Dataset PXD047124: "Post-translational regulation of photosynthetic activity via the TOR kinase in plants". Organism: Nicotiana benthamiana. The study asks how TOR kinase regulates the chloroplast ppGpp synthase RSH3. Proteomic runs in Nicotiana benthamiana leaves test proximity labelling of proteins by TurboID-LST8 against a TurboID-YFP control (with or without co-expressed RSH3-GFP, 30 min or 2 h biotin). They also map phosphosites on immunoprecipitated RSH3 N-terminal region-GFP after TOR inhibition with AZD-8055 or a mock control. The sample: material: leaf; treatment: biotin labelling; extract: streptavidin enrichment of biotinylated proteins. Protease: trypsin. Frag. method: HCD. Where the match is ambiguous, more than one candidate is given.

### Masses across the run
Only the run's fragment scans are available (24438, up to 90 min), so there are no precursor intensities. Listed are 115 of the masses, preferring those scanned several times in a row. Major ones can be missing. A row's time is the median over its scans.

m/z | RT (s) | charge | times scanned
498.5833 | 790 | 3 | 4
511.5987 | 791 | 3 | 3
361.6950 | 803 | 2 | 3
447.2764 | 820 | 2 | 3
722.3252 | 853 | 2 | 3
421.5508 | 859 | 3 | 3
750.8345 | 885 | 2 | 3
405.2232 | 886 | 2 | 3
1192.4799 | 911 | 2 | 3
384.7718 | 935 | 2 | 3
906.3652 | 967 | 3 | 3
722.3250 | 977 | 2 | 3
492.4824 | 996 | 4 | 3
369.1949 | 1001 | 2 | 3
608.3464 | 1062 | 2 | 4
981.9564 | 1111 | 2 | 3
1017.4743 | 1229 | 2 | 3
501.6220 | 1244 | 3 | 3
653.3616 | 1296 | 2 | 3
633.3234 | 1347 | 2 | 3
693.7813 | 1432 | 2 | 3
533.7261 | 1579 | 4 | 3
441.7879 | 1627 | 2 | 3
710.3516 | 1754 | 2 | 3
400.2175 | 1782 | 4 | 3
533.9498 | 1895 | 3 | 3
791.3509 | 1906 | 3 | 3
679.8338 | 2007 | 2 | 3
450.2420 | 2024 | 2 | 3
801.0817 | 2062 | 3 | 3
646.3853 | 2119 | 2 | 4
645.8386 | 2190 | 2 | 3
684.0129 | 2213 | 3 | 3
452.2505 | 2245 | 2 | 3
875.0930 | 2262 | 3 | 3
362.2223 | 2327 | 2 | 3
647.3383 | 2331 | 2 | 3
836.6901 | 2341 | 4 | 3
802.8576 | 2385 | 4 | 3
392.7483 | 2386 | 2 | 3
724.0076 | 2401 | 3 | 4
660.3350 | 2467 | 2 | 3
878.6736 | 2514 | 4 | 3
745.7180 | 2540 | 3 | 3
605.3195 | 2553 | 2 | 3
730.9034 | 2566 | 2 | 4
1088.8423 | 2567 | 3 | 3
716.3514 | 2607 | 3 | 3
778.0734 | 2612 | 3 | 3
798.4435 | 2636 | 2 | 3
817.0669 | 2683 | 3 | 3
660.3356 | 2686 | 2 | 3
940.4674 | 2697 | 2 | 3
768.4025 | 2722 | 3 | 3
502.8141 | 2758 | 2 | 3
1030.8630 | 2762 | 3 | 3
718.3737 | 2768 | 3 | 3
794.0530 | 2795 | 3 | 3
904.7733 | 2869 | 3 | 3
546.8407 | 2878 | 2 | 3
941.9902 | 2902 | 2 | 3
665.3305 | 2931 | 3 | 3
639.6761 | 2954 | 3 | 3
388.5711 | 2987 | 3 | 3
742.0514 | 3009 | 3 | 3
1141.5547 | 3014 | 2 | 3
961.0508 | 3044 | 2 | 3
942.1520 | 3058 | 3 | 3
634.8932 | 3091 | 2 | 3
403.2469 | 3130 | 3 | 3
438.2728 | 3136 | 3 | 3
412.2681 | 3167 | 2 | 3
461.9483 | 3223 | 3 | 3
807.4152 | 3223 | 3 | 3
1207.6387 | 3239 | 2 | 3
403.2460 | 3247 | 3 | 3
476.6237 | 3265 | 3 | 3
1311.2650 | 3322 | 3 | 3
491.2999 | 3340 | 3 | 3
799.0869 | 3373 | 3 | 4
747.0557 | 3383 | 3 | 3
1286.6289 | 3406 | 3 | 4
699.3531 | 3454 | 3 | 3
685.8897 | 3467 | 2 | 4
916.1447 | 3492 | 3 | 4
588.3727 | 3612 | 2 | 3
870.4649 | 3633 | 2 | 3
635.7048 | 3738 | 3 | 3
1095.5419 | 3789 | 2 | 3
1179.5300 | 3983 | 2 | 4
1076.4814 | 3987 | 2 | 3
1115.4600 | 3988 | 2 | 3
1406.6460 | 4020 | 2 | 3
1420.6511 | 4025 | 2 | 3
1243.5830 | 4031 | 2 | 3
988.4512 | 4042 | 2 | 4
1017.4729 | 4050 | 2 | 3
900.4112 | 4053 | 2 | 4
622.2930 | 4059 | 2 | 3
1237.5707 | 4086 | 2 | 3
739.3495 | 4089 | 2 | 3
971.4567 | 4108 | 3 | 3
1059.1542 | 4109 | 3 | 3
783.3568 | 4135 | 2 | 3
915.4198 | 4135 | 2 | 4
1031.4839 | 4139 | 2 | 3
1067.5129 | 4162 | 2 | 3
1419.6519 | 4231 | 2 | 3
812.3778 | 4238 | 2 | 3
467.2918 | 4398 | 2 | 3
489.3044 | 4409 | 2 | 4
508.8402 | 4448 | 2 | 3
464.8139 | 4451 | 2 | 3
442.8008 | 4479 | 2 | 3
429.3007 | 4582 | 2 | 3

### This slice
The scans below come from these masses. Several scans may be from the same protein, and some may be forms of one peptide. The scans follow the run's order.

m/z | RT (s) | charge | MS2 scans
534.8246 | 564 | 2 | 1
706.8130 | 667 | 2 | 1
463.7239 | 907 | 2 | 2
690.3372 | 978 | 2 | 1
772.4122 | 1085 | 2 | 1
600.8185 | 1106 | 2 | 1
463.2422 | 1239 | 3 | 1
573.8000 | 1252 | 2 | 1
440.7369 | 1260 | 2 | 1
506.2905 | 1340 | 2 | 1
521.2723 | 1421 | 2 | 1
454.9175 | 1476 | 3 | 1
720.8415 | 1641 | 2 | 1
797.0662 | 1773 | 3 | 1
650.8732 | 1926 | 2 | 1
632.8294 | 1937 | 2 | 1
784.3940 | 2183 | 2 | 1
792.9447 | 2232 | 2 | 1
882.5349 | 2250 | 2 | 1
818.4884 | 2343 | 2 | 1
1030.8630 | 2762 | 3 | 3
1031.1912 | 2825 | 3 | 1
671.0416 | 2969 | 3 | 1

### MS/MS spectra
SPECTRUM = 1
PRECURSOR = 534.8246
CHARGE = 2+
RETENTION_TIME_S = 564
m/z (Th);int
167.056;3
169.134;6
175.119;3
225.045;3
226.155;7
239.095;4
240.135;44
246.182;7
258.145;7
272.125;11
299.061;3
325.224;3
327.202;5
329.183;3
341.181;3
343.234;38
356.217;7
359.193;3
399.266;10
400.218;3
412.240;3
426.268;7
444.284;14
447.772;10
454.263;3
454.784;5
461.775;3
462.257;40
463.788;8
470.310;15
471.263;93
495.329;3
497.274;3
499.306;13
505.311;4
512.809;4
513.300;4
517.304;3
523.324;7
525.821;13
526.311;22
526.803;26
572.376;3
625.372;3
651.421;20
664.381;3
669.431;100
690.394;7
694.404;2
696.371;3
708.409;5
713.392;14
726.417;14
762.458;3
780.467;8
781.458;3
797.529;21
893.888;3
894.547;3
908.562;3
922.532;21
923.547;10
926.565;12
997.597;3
Sequence: AAEKPKTPVK
P(correct): 0.99
Ions assigned: y6 = 669.431 | b5-H2O++ = 240.135 | y3 = 343.234 | prec-NH3++ = 526.311 | y7 = 797.529 | b9 = 922.532 | y6-H2O = 651.421 | b7 = 726.417 | y4 = 444.284 | prec-H2O++ = 525.821 | y9++ = 499.306 | y8 = 926.565 | b3 = 272.125 | y7++ = 399.266 | y8++ = 463.788 | int PKTPV = 523.324 | y4-H2O = 426.268 | int EK = 258.145 | int KP = 226.155 | y2 = 246.182 | int PKT = 327.202 | y8-H2O++ = 454.784 | b7-H2O = 708.409 | b9++ = 461.775 | b6 = 625.372 | b5 = 497.274 | a9 = 894.547 | y3-H2O = 325.224 | int AEK = 329.183 | y8-H2O = 908.562 | b4 = 400.218 | b8++ = 412.240 | y9 = 997.597 | y5 = 572.376

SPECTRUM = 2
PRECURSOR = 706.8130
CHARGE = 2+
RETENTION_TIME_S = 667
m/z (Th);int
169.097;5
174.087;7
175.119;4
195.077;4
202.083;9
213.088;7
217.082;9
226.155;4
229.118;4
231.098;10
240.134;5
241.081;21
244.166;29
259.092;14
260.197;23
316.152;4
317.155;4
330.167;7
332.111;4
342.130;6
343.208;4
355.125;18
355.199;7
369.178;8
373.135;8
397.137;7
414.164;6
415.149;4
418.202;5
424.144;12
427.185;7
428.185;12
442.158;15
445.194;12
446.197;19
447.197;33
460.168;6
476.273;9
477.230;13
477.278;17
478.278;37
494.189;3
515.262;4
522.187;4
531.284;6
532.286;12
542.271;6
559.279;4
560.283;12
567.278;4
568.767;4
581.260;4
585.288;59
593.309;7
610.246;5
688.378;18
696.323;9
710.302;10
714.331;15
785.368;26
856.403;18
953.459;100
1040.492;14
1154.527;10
Sequence: EENSPAAEPDEPK
P(correct): 0.99
Ions assigned: y9 = 953.459 | y5 = 585.288 | y2 = 244.166 | y7 = 785.368 | b2-H2O = 241.081 | y8 = 856.403 | b3-H2O = 355.125 | y6 = 714.331 | b4-H2O = 442.158 | y10 = 1040.492 | b2 = 259.092 | y9++ = 477.230 | y11 = 1154.527 | a2 = 231.098 | y6-H2O = 696.323 | int NS = 202.083 | b3 = 373.135 | int PAAE = 369.178 | y3-H2O = 355.199 | int NS-CO = 174.087 | int PD = 213.088 | b4 = 460.168 | int EPD = 342.130 | int PA = 169.097 | b6-H2O = 610.246 | int PAA = 240.134 | y5-H2O = 567.278 | y11-H2O++ = 568.767 | y2-H2O = 226.155 | int PAAEPD = 581.260

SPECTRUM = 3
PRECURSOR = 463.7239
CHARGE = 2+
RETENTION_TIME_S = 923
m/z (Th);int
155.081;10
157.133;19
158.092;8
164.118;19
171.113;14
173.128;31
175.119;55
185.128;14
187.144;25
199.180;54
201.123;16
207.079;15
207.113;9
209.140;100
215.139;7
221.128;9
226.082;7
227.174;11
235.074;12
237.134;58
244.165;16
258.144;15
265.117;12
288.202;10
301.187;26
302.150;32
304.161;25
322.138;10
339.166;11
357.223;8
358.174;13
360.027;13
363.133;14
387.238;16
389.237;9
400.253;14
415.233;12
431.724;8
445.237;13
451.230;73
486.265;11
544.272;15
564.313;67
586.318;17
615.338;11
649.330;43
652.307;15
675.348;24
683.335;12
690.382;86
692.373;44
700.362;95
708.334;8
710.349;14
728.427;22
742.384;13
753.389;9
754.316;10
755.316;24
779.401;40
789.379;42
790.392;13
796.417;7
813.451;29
Sequence: M(+15.99)SQLFER
P(correct): 0.99
Ions assigned: y3 = 451.230 | y4 = 564.313 | y1 = 175.119 | y5 = 692.373 | y6 = 779.401 | y2 = 304.161 | y5-NH3 = 675.348 | a2 = 207.079 | b3 = 363.133 | b2 = 235.074 | y1-NH3 = 158.092 | prec-CH4SO++ = 431.724

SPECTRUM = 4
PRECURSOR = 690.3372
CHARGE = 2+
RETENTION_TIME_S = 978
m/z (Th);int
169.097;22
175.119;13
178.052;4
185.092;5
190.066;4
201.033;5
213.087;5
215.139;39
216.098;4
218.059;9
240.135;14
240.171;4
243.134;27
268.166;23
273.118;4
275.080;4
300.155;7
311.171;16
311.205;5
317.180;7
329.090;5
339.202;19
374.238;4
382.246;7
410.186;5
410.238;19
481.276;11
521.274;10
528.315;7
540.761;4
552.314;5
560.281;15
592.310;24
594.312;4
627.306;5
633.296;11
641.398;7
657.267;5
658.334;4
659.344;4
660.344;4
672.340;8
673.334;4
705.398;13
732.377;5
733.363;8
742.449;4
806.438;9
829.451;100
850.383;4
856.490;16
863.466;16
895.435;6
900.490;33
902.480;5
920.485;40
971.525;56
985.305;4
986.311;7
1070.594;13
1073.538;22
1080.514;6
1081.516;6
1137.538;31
Sequence: LEGC(+57.02)GGTIAM(+15.99)QVK
P(correct): 0.99
Ions assigned: y9 = 920.485 | a2 = 215.139 | y11 = 1137.538 | b2 = 243.134 | y5 = 592.310 | y11-CH4SO = 1073.538 | y9-CH4SO = 856.490 | y8 = 863.466 | y6 = 705.398 | y4 = 521.274 | y7 = 806.438 | b3 = 300.155 | y5-CH4SO = 528.315 | y6-CH4SO = 641.398 | y10 isotope = 1081.516 | y10 = 1080.514 | b7-H2O = 657.267 | y9-H2O = 902.480 | int GC(+57.02)G = 275.080 | y7-CH4SO = 742.449 | int GGT = 216.098 | y10++ = 540.761 | y3 = 374.238 | prec-CH4SO++ = 658.334

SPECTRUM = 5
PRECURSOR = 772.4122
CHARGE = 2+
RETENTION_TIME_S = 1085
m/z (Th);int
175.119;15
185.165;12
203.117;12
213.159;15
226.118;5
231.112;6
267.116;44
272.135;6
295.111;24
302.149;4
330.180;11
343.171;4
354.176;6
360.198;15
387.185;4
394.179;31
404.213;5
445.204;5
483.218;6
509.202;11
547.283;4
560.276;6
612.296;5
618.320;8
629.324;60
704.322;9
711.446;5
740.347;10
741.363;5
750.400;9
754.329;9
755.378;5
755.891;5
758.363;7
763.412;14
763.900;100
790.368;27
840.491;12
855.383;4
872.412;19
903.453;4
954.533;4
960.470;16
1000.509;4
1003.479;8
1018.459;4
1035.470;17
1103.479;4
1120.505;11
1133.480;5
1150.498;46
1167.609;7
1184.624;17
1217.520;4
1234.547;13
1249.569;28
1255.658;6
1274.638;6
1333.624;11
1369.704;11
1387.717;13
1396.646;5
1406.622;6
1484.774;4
Sequence: RLASIGLENTEANR
P(correct): 0.99
Ions assigned: prec-NH3++ = 763.900 | b11 = 1184.624 | y1 = 175.119 | y3 = 360.198 | prec-H2O++ = 763.412 | y13 = 1387.717 | b8 = 840.491 | b13 = 1369.704 | y9 = 1003.479 | b12 = 1255.658 | y12 = 1274.638 | y2-NH3 = 272.135 | b7 = 711.446 | b9 = 954.533 | y3-NH3 = 343.171
Another precursor seems to contribute: M(+15.99)FVDYNEPQQEK [z=2] - b2 = 295.111 | b3 = 394.179 | y3 = 404.213 | b4 = 509.202 | y5 = 629.324 | y6 = 758.363 | y7 = 872.412 | y8 = 1035.470 | y9 = 1150.498 | y10 = 1249.569

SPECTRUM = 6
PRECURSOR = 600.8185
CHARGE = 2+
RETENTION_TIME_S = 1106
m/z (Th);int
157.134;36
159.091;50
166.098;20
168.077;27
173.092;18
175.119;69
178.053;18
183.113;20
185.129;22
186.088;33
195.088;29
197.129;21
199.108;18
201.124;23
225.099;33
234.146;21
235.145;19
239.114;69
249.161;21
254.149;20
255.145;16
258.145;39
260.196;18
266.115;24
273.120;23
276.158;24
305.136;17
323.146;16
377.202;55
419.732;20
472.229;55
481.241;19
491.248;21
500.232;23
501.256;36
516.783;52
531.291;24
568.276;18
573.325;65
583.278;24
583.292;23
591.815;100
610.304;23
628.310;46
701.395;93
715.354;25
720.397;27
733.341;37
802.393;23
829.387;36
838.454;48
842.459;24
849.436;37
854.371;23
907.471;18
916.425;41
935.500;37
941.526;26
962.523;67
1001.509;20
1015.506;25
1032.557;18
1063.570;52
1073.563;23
Sequence: HTIEFPVTEK
P(correct): 0.99
Ions assigned: prec-H2O++ = 591.815 | b2 = 239.114 | y8 = 962.523 | y5 = 573.325 | y3 = 377.202 | y9 = 1063.570 | b5 = 628.310 | y2-H2O = 258.145 | y7 = 849.436 | y6 = 720.397 | y2 = 276.158 | b5-H2O = 610.304 | int TIEF = 491.248 | b4 = 481.241 | b8-H2O = 907.471

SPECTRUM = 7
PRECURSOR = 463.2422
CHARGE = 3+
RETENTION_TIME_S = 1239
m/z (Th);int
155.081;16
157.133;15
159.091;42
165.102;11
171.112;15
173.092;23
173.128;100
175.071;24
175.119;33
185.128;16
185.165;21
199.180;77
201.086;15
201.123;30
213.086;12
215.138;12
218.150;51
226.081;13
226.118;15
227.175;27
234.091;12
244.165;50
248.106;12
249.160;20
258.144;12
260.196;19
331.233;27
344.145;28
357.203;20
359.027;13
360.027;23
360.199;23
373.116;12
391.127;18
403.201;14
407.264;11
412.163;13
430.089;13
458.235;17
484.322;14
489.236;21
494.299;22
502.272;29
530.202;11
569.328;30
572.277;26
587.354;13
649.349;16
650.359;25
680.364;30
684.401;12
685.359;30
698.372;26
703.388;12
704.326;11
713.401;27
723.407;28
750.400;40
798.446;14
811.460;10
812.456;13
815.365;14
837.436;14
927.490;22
Against scan 5, this peptide measures about 156.11 Da lighter. Shared peaks include scan 5's y1 and y3. Shifted by that mass: scan 5's b8 to 684.401 (b7 here), b9 to 798.446 (b8 here).
Sequence: LASIGLENTEANR
P(correct): 0.98
Ions assigned: a3 = 244.165 | y1 = 175.119 | y5-H2O = 572.277 | y3 = 360.199 | y4 = 489.236 | b2 = 185.128 | a2 = 157.133 | b8 = 798.446 | y7-H2O = 815.365 | b7 = 684.401 | y6 = 704.326

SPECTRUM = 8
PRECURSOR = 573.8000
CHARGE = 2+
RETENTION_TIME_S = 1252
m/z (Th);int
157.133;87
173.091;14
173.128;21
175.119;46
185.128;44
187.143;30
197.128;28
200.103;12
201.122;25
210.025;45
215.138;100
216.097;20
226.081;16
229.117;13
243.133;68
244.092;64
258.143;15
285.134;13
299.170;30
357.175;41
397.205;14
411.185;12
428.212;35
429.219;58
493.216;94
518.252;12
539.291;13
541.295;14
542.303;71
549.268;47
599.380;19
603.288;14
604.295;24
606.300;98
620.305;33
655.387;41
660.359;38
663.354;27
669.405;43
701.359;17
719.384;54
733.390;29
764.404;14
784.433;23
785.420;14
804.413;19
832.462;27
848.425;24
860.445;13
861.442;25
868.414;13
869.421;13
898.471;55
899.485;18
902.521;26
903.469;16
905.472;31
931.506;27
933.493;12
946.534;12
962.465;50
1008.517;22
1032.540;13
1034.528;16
Sequence: AINELLGNM(+15.99)R
P(correct): 0.99
Ions assigned: y5 = 606.300 | y4 = 493.216 | a2 = 157.133 | y5-CH4SO = 542.303 | y4-CH4SO = 429.219 | y8-CH4SO = 898.471 | y6 = 719.384 | y8 = 962.465 | y1 = 175.119 | b2 = 185.128 | y6-CH4SO = 655.387 | int INE = 357.175 | b4 = 428.212 | b3 = 299.170 | y7 = 848.425 | b5 = 541.295 | b4-NH3 = 411.185

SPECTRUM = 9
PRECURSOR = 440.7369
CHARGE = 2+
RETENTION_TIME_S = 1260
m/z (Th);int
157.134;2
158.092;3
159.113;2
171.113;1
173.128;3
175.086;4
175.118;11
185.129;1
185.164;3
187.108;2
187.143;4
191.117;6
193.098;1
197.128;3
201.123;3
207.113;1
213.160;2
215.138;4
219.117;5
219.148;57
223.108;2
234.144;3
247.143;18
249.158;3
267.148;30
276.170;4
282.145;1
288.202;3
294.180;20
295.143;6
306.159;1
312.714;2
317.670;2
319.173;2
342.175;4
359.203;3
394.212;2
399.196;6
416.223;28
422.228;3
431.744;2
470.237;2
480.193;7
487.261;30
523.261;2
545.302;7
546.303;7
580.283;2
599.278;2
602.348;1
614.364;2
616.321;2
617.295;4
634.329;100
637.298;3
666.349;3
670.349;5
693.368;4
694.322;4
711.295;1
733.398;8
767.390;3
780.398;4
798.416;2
Sequence: FVFAGPSR
P(correct): 0.99
Ions assigned: y6 = 634.329 | a2 = 219.148 | y5 = 487.261 | y4 = 416.223 | b2 = 247.143 | y1 = 175.118 | y7 = 733.398 | y4-NH3 = 399.196 | y3-NH3 = 342.175 | y3 = 359.203 | y1-NH3 = 158.092 | b3 = 394.212 | y5-NH3 = 470.237 | y6-H2O = 616.321 | y6++ = 317.670

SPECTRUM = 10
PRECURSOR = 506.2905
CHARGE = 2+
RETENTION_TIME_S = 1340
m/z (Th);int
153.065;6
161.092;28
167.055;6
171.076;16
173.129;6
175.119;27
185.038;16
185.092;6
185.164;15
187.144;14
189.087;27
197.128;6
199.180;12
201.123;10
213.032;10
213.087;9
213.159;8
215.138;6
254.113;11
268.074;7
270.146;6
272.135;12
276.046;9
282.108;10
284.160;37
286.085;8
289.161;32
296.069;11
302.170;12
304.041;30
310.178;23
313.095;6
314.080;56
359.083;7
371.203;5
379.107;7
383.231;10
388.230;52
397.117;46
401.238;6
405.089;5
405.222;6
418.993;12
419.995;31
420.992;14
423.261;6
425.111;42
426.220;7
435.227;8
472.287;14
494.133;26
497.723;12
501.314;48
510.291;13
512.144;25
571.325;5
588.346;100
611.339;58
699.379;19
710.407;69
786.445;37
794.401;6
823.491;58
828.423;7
Sequence: STLVTSLYK
P(correct): 0.99
Ions assigned: y6 = 710.407 | y5 = 611.339 | y7 = 823.491 | b3-H2O = 284.160 | a2 = 161.092 | b2 = 189.087 | y2 = 310.178 | b2-H2O = 171.076 | y4 = 510.291 | b3 = 302.170 | b4-H2O = 383.231 | y3 = 423.261 | b4 = 401.238

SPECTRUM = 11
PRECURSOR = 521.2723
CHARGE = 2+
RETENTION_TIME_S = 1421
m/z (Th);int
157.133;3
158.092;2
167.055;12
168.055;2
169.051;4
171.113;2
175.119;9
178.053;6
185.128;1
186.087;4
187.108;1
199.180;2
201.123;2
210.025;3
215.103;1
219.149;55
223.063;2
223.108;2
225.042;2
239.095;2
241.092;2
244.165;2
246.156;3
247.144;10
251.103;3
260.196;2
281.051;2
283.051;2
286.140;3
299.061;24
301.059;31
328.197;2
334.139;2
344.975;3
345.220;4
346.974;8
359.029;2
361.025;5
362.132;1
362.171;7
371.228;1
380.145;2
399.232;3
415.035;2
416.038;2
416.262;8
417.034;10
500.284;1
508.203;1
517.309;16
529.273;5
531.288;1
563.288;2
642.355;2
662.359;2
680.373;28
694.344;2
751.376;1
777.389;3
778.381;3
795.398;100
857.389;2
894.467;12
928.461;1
Sequence: FVDYTAGIR
P(correct): 0.99
Ions assigned: y7 = 795.398 | a2 = 219.149 | y6 = 680.373 | y5 = 517.309 | y8 = 894.467 | b2 = 247.144 | y1 = 175.119 | y4 = 416.262 | b3 = 362.171 | y3 = 345.220 | y7-H2O = 777.389 | y4-NH3 = 399.232 | y3-NH3 = 328.197 | int GI = 171.113 | y1-NH3 = 158.092 | y6-H2O = 662.359 | int DYT = 380.145 | int VD-CO = 187.108 | int DYT-H2O = 362.132 | y5-NH3 = 500.284 | int VD = 215.103

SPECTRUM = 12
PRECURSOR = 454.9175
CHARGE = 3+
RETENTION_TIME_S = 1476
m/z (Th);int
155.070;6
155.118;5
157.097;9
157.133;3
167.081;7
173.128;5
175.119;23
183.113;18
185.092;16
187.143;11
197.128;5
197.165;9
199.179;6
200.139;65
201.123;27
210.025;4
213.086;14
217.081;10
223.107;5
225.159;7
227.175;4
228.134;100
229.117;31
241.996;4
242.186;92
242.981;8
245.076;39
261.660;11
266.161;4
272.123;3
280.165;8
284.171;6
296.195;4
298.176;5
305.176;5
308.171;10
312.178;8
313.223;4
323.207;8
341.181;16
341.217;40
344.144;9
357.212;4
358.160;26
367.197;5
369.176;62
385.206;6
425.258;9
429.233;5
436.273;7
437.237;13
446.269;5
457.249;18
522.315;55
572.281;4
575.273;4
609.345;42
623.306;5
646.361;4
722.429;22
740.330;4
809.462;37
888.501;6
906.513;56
Sequence: IDEVPSLSPLHR
P(correct): 0.99
Ions assigned: y8 = 906.513 | y4 = 522.315 | y5 = 609.345 | y7 = 809.462 | b2 = 229.117 | a2 = 201.123 | b3 = 358.160 | y1 = 175.119 | y6 = 722.429 | y4++ = 261.660 | y3 = 425.258 | int DEV = 344.144 | int PSL-H2O = 280.165 | y2 = 312.178 | y8-H2O = 888.501 | int PSLS = 385.206 | int PSL = 298.176 | y5++ = 305.176 | b6-H2O = 623.306

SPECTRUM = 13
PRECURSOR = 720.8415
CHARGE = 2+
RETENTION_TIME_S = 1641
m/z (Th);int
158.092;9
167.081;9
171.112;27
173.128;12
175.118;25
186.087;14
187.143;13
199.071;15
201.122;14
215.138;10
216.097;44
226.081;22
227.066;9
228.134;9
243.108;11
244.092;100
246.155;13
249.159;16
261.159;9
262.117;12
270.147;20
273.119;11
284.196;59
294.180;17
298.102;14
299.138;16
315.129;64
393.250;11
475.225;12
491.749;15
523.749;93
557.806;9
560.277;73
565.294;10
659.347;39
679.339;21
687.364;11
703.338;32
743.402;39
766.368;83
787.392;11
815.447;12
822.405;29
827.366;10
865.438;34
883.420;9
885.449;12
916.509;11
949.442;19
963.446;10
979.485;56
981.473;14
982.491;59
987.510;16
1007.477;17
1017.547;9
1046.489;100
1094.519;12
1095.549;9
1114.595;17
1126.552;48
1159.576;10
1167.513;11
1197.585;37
Sequence: NEAFNVSNGDVFK
P(correct): 0.99
Ions assigned: b2 = 244.092 | y7 = 766.368 | b3 = 315.129 | y9 = 979.485 | y10 = 1126.552 | a2 = 216.097 | y11 = 1197.585 | y8 = 865.438 | b2-H2O = 226.081 | y6 = 679.339 | y2 = 294.180 | b3-NH3 = 298.102 | y3 = 393.250 | y5 = 565.294 | b2-NH3 = 227.066

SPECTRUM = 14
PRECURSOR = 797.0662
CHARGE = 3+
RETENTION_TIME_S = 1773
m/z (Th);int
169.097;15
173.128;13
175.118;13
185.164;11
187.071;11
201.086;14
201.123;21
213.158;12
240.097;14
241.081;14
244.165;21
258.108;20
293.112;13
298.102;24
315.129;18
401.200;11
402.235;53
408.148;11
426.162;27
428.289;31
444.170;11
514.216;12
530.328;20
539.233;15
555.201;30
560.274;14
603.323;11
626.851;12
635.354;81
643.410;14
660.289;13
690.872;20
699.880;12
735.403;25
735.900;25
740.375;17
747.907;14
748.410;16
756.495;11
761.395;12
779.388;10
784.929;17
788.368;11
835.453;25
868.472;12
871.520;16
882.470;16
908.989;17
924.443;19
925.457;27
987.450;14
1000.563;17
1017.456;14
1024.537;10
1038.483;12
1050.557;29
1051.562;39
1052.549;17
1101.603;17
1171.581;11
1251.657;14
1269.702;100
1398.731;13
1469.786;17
Sequence: EGEQEFTVAEPATEDIIKPASK
P(correct): 0.99
Ions assigned: y12 = 1269.702 | y12++ = 635.354 | y4 = 402.235 | b5-H2O = 555.201 | b4-H2O = 426.162 | y14++ isotope = 735.900 | y16++ = 835.453 | y14++ = 735.403 | b3-H2O = 298.102 | int TV = 201.123 | y13-H2O++ = 690.872 | y5 = 530.328 | int EQ = 258.108 | int GEQ = 315.129 | y10 = 1101.603 | y15++ = 784.929 | y14 = 1469.786 | y17++ = 908.989 | y9 = 1000.563 | y8 = 871.520 | int PA = 169.097 | int EQ-H2O = 240.097 | y6 = 643.410 | int AE = 201.086 | int TV-CO = 173.128 | y13 = 1398.731 | y12-NH3++ = 626.851 | int PATED = 514.216 | y13++ = 699.880 | b4 = 444.170 | y7 = 756.495 | b2 = 187.071 | int TVAE = 401.200

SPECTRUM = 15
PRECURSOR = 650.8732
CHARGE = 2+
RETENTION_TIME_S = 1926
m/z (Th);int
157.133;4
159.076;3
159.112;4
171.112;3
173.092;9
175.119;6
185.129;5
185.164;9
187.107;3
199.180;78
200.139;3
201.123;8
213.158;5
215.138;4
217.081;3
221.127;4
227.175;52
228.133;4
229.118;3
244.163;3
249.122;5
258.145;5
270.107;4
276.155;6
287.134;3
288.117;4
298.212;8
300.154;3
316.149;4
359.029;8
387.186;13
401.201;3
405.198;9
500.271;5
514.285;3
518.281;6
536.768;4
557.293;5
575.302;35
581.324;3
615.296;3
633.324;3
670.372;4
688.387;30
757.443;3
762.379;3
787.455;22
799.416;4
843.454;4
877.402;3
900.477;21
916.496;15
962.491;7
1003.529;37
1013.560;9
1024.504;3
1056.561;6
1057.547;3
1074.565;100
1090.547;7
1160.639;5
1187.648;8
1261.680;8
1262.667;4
Sequence: LLASEVIGLEEK
P(correct): 0.99
Ions assigned: y10 = 1074.565 | a2 = 199.180 | b2 = 227.175 | y9 = 1003.529 | y5 = 575.302 | y6 = 688.387 | y7 = 787.455 | y8 = 916.496 | y3-H2O = 387.186 | y3 = 405.198 | int VI-CO = 185.164 | b3 = 298.212 | y11 = 1187.648 | int EV-CO = 201.123 | y4 = 518.281 | y10-H2O = 1056.561 | y2 = 276.155 | y5-H2O = 557.293 | y2-H2O = 258.145 | y4-H2O = 500.271 | int LA = 185.129 | int VI = 213.158 | int ASE = 288.117 | int LA-CO = 157.133 | y6-H2O = 670.372 | int ASE-H2O = 270.107 | int SEV = 316.149 | int GLE = 300.154 | int SE = 217.081 | int AS = 159.076 | int IG = 171.112 | b5 = 514.285 | y10-NH3 = 1057.547 | int EV = 229.118 | int LASE = 401.201

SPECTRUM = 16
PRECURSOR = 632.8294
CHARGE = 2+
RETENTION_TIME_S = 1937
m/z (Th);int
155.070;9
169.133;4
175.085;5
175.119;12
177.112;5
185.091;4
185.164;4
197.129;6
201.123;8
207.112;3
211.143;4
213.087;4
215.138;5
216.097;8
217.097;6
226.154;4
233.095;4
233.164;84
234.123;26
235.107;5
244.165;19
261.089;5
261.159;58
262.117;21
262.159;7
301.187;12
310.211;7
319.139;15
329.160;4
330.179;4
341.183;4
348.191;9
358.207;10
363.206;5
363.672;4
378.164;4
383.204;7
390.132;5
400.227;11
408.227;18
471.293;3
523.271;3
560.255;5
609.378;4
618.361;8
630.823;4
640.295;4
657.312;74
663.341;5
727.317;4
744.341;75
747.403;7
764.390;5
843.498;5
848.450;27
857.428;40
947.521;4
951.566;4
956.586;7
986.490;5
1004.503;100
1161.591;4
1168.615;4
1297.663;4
Sequence: FIFLSPC(+57.02)PQR
P(correct): 0.99
Ions assigned: y8 = 1004.503 | a2 = 233.164 | y6 = 744.341 | y5 = 657.312 | b2 = 261.159 | y7 = 857.428 | b3 = 408.227 | y1 = 175.119 | y3 = 400.227 | int FLS = 348.191 | int LS = 201.123 | y3-NH3 = 383.204 | y4 = 560.255 | y8-H2O = 986.490 | y6-H2O++ = 363.672 | y6-NH3 = 727.317 | int SP = 185.091 | y5++ = 329.160 | int FLS-H2O = 330.179

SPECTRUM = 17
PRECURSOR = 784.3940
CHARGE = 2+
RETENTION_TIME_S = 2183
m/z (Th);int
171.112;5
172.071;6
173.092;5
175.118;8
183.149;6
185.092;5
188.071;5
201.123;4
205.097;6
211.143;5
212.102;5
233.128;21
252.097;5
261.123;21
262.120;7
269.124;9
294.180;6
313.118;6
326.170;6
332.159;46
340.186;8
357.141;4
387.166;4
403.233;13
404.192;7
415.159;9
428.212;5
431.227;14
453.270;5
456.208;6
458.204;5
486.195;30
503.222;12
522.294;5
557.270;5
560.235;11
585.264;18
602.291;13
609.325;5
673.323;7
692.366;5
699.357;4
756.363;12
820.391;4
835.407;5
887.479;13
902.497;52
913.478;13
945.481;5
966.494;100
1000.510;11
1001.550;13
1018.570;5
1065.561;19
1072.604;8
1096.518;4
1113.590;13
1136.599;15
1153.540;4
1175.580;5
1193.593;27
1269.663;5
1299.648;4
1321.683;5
Sequence: GNPYAVPISM(+15.99)DIFK
P(correct): 0.98
Ions assigned: y8 = 966.494 | y8-CH4SO = 902.497 | int PYA = 332.159 | b5-NH3 = 486.195 | y9 = 1065.561 | b6-NH3 = 585.264 | y10 = 1136.599 | int PYAV = 431.227 | b6 = 602.291 | b5 = 503.222 | y6 = 756.363 | int PISM(+15.99)D = 560.235 | b3 = 269.124 | b4-NH3 = 415.159 | y10-CH4SO = 1072.604 | int PISM(+15.99)DI = 673.323 | y2 = 294.180 | b2 = 172.071 | y4 = 522.294 | b3-NH3 = 252.097

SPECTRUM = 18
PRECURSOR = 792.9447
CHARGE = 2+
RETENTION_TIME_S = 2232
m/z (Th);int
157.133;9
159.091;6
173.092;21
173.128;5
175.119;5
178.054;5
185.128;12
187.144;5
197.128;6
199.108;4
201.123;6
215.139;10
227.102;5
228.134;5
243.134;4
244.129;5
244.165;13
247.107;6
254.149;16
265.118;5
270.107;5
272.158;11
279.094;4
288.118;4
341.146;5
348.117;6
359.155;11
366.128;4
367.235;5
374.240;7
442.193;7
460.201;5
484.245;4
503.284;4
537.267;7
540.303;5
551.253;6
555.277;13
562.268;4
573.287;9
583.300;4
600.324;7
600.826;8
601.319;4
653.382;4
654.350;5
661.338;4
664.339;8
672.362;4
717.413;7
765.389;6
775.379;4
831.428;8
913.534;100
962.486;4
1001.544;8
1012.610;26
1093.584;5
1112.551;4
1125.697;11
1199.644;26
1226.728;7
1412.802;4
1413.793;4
Sequence: unknown
Seems to contain ions of: ALSLPTGLGIVC(+57.02)ASPK [z=2] - b2 = 185.128 | y2 = 244.165 | b3 = 272.158 | y5 = 562.268 | y6 = 661.338 | y10 = 1001.544 | y12 = 1199.644

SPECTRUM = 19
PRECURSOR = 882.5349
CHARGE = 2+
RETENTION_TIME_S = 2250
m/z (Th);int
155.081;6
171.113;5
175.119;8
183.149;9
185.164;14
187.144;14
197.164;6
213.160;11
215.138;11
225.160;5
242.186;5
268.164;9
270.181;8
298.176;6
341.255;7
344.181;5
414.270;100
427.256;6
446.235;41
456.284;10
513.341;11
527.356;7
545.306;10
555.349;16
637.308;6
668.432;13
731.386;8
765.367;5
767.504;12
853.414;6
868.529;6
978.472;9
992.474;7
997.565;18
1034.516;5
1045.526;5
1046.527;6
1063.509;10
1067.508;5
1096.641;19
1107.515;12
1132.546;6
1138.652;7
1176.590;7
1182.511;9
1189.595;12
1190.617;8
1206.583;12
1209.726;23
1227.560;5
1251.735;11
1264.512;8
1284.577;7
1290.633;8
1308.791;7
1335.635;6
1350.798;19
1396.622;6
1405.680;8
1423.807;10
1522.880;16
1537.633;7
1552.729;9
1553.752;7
Sequence: KIVDVLVEQNIVPGIK
P(correct): 0.99
Ions assigned: y4 = 414.270 | y11 = 1209.726 | y10 = 1096.641 | b12 = 1350.798 | y9 = 997.565 | b5 = 555.349 | y14 = 1522.880 | int IV-CO = 185.164 | b6 = 668.432 | b7 = 767.504 | y5 = 513.341 | b11 = 1251.735 | int IV = 213.160 | b4 = 456.284 | y13 = 1423.807 | int PGI = 268.164 | b3 = 341.255 | y12 = 1308.791 | b10 = 1138.652 | a5 = 527.356 | int PG = 155.081 | y8 = 868.529 | int IVDV = 427.256 | int GI = 171.113 | b2-NH3 = 225.160 | b2 = 242.186

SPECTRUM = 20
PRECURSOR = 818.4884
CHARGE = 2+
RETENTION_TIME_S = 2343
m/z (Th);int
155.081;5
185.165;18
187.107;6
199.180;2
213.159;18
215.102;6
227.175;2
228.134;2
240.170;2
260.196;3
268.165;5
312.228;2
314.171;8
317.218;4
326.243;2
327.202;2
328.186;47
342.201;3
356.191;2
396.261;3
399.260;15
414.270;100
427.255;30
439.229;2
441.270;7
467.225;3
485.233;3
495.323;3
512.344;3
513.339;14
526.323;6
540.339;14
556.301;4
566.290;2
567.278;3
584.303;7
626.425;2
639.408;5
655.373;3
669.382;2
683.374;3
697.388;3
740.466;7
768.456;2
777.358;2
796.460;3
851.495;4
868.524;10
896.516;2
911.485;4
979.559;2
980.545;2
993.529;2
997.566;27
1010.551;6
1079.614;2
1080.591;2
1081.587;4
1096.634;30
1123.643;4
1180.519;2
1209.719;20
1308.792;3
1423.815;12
Against scan 19, this peptide measures about 128.09 Da lighter. The peaks in common include that scan's y4, y5, y8, y9, y10, y11, y12 and y13. Moved by the same mass: that scan's b3 to 213.159 (b2 here), b4 to 328.186 (b3 here), b5 to 427.255 (b4 here), b6 to 540.339 (b5 here), b7 to 639.408 (b6 here).
Sequence: IVDVLVEQNIVPGIK
P(correct): 0.99
Ions assigned: y4 = 414.270 | b3 = 328.186 | y10 = 1096.634 | b4 = 427.255 | y9 = 997.566 | y11 = 1209.719 | a2 = 185.165 | b2 = 213.159 | a4 = 399.260 | y5 = 513.339 | b5 = 540.339 | y13 = 1423.815 | y8 = 868.524 | int VDV = 314.171 | int VLVE = 441.270 | y7 = 740.466 | int VD-CO = 187.107 | b9 = 1010.551 | int VD = 215.102 | b6 = 639.408 | int PGI = 268.165 | int PG = 155.081 | y3 = 317.218 | b10 = 1123.643 | y8-NH3 = 851.495 | a5 = 512.344 | y4-H2O = 396.261 | int EQNI = 485.233 | y2 = 260.196 | int LVE = 342.201 | y12 = 1308.792 | y6 = 626.425 | y9-NH3 = 980.545 | int VLV = 312.228 | y10-NH3 = 1079.614 | b7 = 768.456 | b8 = 896.516 | y9-H2O = 979.559 | int QNI = 356.191 | int NIV = 327.202 | int NI = 228.134 | b9-NH3 = 993.529

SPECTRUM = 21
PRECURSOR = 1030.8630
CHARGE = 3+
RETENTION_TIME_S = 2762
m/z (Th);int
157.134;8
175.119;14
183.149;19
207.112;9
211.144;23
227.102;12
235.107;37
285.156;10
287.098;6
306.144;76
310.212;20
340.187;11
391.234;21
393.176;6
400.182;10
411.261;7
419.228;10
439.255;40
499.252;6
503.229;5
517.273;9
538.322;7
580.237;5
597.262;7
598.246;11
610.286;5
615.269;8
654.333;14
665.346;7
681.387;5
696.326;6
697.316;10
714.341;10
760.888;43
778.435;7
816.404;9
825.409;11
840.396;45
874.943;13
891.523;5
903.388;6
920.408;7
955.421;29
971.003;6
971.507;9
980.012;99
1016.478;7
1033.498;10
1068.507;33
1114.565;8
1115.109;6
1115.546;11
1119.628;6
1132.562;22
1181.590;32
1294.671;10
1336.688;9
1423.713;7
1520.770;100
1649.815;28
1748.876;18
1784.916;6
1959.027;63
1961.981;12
Sequence: YAAISQDNGLVPIVEPEILLDGEHNIDR
P(correct): 0.99
Ions assigned: y13 = 1520.770 | y17++ = 980.012 | b3 = 306.144 | y17 = 1959.027 | y7 = 840.396 | y13++ = 760.888 | int PIVE = 439.255 | b2 = 235.107 | y9 = 1068.507 | y10 = 1181.590 | y8 = 955.421 | y14 = 1649.815 | int PI = 211.144 | b11 = 1132.562 | a4 = 391.234 | int LVP = 310.212 | int PI-CO = 183.149 | y15 = 1748.876 | y5 = 654.333 | y1 = 175.119 | y15++ = 874.943 | int EP = 227.102 | y14++ = 825.409 | int PEI = 340.187 | b4 = 419.228 | b10 = 1033.498 | int DNGL = 400.182 | int NGL = 285.156 | y11 = 1294.671 | y24++ = 1336.688 | a2 = 207.112 | y4 = 517.273 | y17-NH3++ = 971.507 | y14-H2O++ = 816.404 | b9 = 920.408 | int PIVEPE = 665.346 | y12 = 1423.713 | b9-NH3 = 903.388 | y17-H2O++ = 971.003 | int DNG = 287.098

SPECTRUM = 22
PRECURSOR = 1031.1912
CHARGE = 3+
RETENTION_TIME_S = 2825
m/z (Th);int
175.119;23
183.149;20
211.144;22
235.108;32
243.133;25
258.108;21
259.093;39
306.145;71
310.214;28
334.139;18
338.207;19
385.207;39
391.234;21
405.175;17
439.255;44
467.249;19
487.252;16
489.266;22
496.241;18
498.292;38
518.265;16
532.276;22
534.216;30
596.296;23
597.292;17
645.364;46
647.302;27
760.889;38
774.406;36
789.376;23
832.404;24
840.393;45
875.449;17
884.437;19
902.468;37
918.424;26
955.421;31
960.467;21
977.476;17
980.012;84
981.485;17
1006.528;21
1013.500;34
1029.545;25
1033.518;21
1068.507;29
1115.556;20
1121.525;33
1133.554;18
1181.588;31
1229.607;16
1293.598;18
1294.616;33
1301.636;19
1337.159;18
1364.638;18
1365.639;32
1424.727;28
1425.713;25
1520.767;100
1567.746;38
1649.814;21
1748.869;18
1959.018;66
Compared with scan 21, this peptide measures about 0.98 Da heavier. The peaks in common include scan 21's y9, y10, y13, y13++, y14, y15, y17 and y17++. Shifted by that mass, divided by the ion's charge: that scan's b11 to 1133.554, y24++ to 1337.159.
Sequence: YAAISQDN(+0.98)GLVPIVEPEILLDGEHNIDR
P(correct): 0.85
Competing matches: YAAISQ(+0.98)DNGLVPIVEPEILLDGEHNIDR (confidence 0.05)
Localization is not certain.
Ions assigned (best match): y13 = 1520.767 | y17++ = 980.012 | b3 = 306.145 | y17 = 1959.018 | y7 = 840.393 | int PIVE = 439.255 | int N(+0.98)GLV = 385.207 | y13++ = 760.889 | b2 = 235.108 | y8 = 955.421 | y10 = 1181.588 | y9 = 1068.507 | int LVP = 310.214 | b14-NH3 = 1425.713 | y18++ = 1029.545 | y1 = 175.119 | y14 = 1649.814 | b11 = 1133.554 | y15 = 1748.869 | y24++ = 1337.159

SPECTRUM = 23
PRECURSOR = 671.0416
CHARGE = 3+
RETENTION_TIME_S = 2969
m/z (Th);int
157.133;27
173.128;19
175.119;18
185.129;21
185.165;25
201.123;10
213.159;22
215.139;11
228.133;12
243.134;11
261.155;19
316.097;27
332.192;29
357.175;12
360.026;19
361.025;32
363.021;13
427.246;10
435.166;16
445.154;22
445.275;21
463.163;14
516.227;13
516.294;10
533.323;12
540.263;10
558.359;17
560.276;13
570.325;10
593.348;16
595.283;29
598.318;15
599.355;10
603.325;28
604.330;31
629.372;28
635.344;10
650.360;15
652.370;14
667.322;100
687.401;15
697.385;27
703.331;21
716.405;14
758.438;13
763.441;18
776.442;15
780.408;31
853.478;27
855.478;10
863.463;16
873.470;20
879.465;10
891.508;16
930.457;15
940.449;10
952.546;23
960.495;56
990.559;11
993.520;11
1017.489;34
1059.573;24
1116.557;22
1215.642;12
Sequence: ALGDQLVVGVVSDAEIIANK
P(correct): 0.99
Ions assigned: y9 = 960.495 | y3 = 332.192 | a2 = 157.133 | b9 = 853.478 | b7 = 697.385 | y10 = 1059.573 | b10 = 952.546 | y4 = 445.275 | b2 = 185.129 | y8 = 873.470 | y2 = 261.155 | y5 = 558.359 | y6 = 687.401 | b6 = 598.318 | y7 = 758.438 | b4 = 357.175 | a6 = 570.325

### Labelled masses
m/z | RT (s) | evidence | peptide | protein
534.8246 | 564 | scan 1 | AAEKPKTPVK | Histone H1-like (A0A1U7WFP7)
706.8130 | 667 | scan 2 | EENSPAAEPDEPK | Histone H1-like (A0A1U7WFP7)
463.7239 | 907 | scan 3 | M(+15.99)SQLFER | ABC-type xenobiotic transporter (A0A1U7V817)
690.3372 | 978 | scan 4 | LEGC(+57.02)GGTIAM(+15.99)QVK | ABC-type xenobiotic transporter (A0A1U7V817)
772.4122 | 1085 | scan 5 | RLASIGLENTEANR | Fructose-bisphosphate aldolase (A0A1S3XQ62)
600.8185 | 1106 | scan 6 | HTIEFPVTEK | Patellin-3-like (A0A1U7W6C0)
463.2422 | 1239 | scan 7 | LASIGLENTEANR | Fructose-bisphosphate aldolase (A0A1S3XQ62)
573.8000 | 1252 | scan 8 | AINELLGNM(+15.99)R | a variant or close relative of ABC-type xenobiotic transporter (A0A1U7V817)
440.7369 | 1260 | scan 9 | FVFAGPSR | Patellin-3-like (A0A1U7W6C0)
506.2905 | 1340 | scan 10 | STLVTSLYK | ABC-type xenobiotic transporter (A0A1U7V817)
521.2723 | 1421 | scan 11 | FVDYTAGIR | ABC-type xenobiotic transporter (A0A1U7V817)
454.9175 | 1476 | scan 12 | IDEVPSLSPLHR | ABC-type xenobiotic transporter (A0A1U7V817)
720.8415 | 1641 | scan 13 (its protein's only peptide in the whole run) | NEAFNVSNGDVFK | 3-oxo-Delta(4,5)-steroid 5-beta-reductase-like (A0A1U7W281) (rests on one peptide)
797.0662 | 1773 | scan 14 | EGEQEFTVAEPATEDIIKPASK | a variant or close relative of Patellin-3-like (A0A1U7W6C0)
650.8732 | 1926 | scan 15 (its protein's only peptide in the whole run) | LLASEVIGLEEK | Uncharacterized protein LOC104230607 (A0A1U7X5L2) (rests on one peptide)
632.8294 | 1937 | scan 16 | FIFLSPC(+57.02)PQR | ABC-type xenobiotic transporter (A0A1U7V817)
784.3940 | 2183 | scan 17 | GNPYAVPISM(+15.99)DIFK | Ethanolamine-phosphate cytidylyltransferase (A0A1U7YR35)
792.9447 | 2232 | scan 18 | no label | -
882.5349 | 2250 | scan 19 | KIVDVLVEQNIVPGIK | a variant or close relative of Fructose-bisphosphate aldolase (A0A1S3XQ62)
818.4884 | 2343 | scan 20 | IVDVLVEQNIVPGIK | a variant or close relative of Fructose-bisphosphate aldolase (A0A1S3XQ62)
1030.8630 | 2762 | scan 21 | YAAISQDNGLVPIVEPEILLDGEHNIDR | Fructose-bisphosphate aldolase (A0A1S3XQ62)
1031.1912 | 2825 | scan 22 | YAAISQDN(+0.98)GLVPIVEPEILLDGEHNIDR (site uncertain) | Fructose-bisphosphate aldolase (A0A1S3XQ62)
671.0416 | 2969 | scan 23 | ALGDQLVVGVVSDAEIIANK | Ethanolamine-phosphate cytidylyltransferase (A0A1U7YR35)

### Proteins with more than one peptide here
- Scans 1 and 2: 2 peptides of Histone H1-like (LOC104223694, A0A1U7WFP7, Nicotiana sylvestris). These scans cover residues 26-38 and 205-214 of its 283 residues.
- Scans 3, 4, 8, 10, 11, 12 and 16: 7 peptides of ABC-type xenobiotic transporter (LOC104210647, A0A1U7V817, Nicotiana sylvestris) or of its close relatives.
- Scans 5, 7, 19, 20, 21 and 22: 5 peptides of Fructose-bisphosphate aldolase (LOC107767559, A0A1S3XQ62, Nicotiana tabacum) or of its close relatives.
- Scans 6, 9 and 14: 3 peptides of Patellin-3-like (LOC104224248, A0A1U7W6C0, Nicotiana sylvestris) or of its close relatives.
- Scans 17 and 23: 2 peptides of Ethanolamine-phosphate cytidylyltransferase (LOC104247382, A0A1U7YR35, Nicotiana sylvestris). These scans cover residues 72-91 and 352-365 of its 413 residues.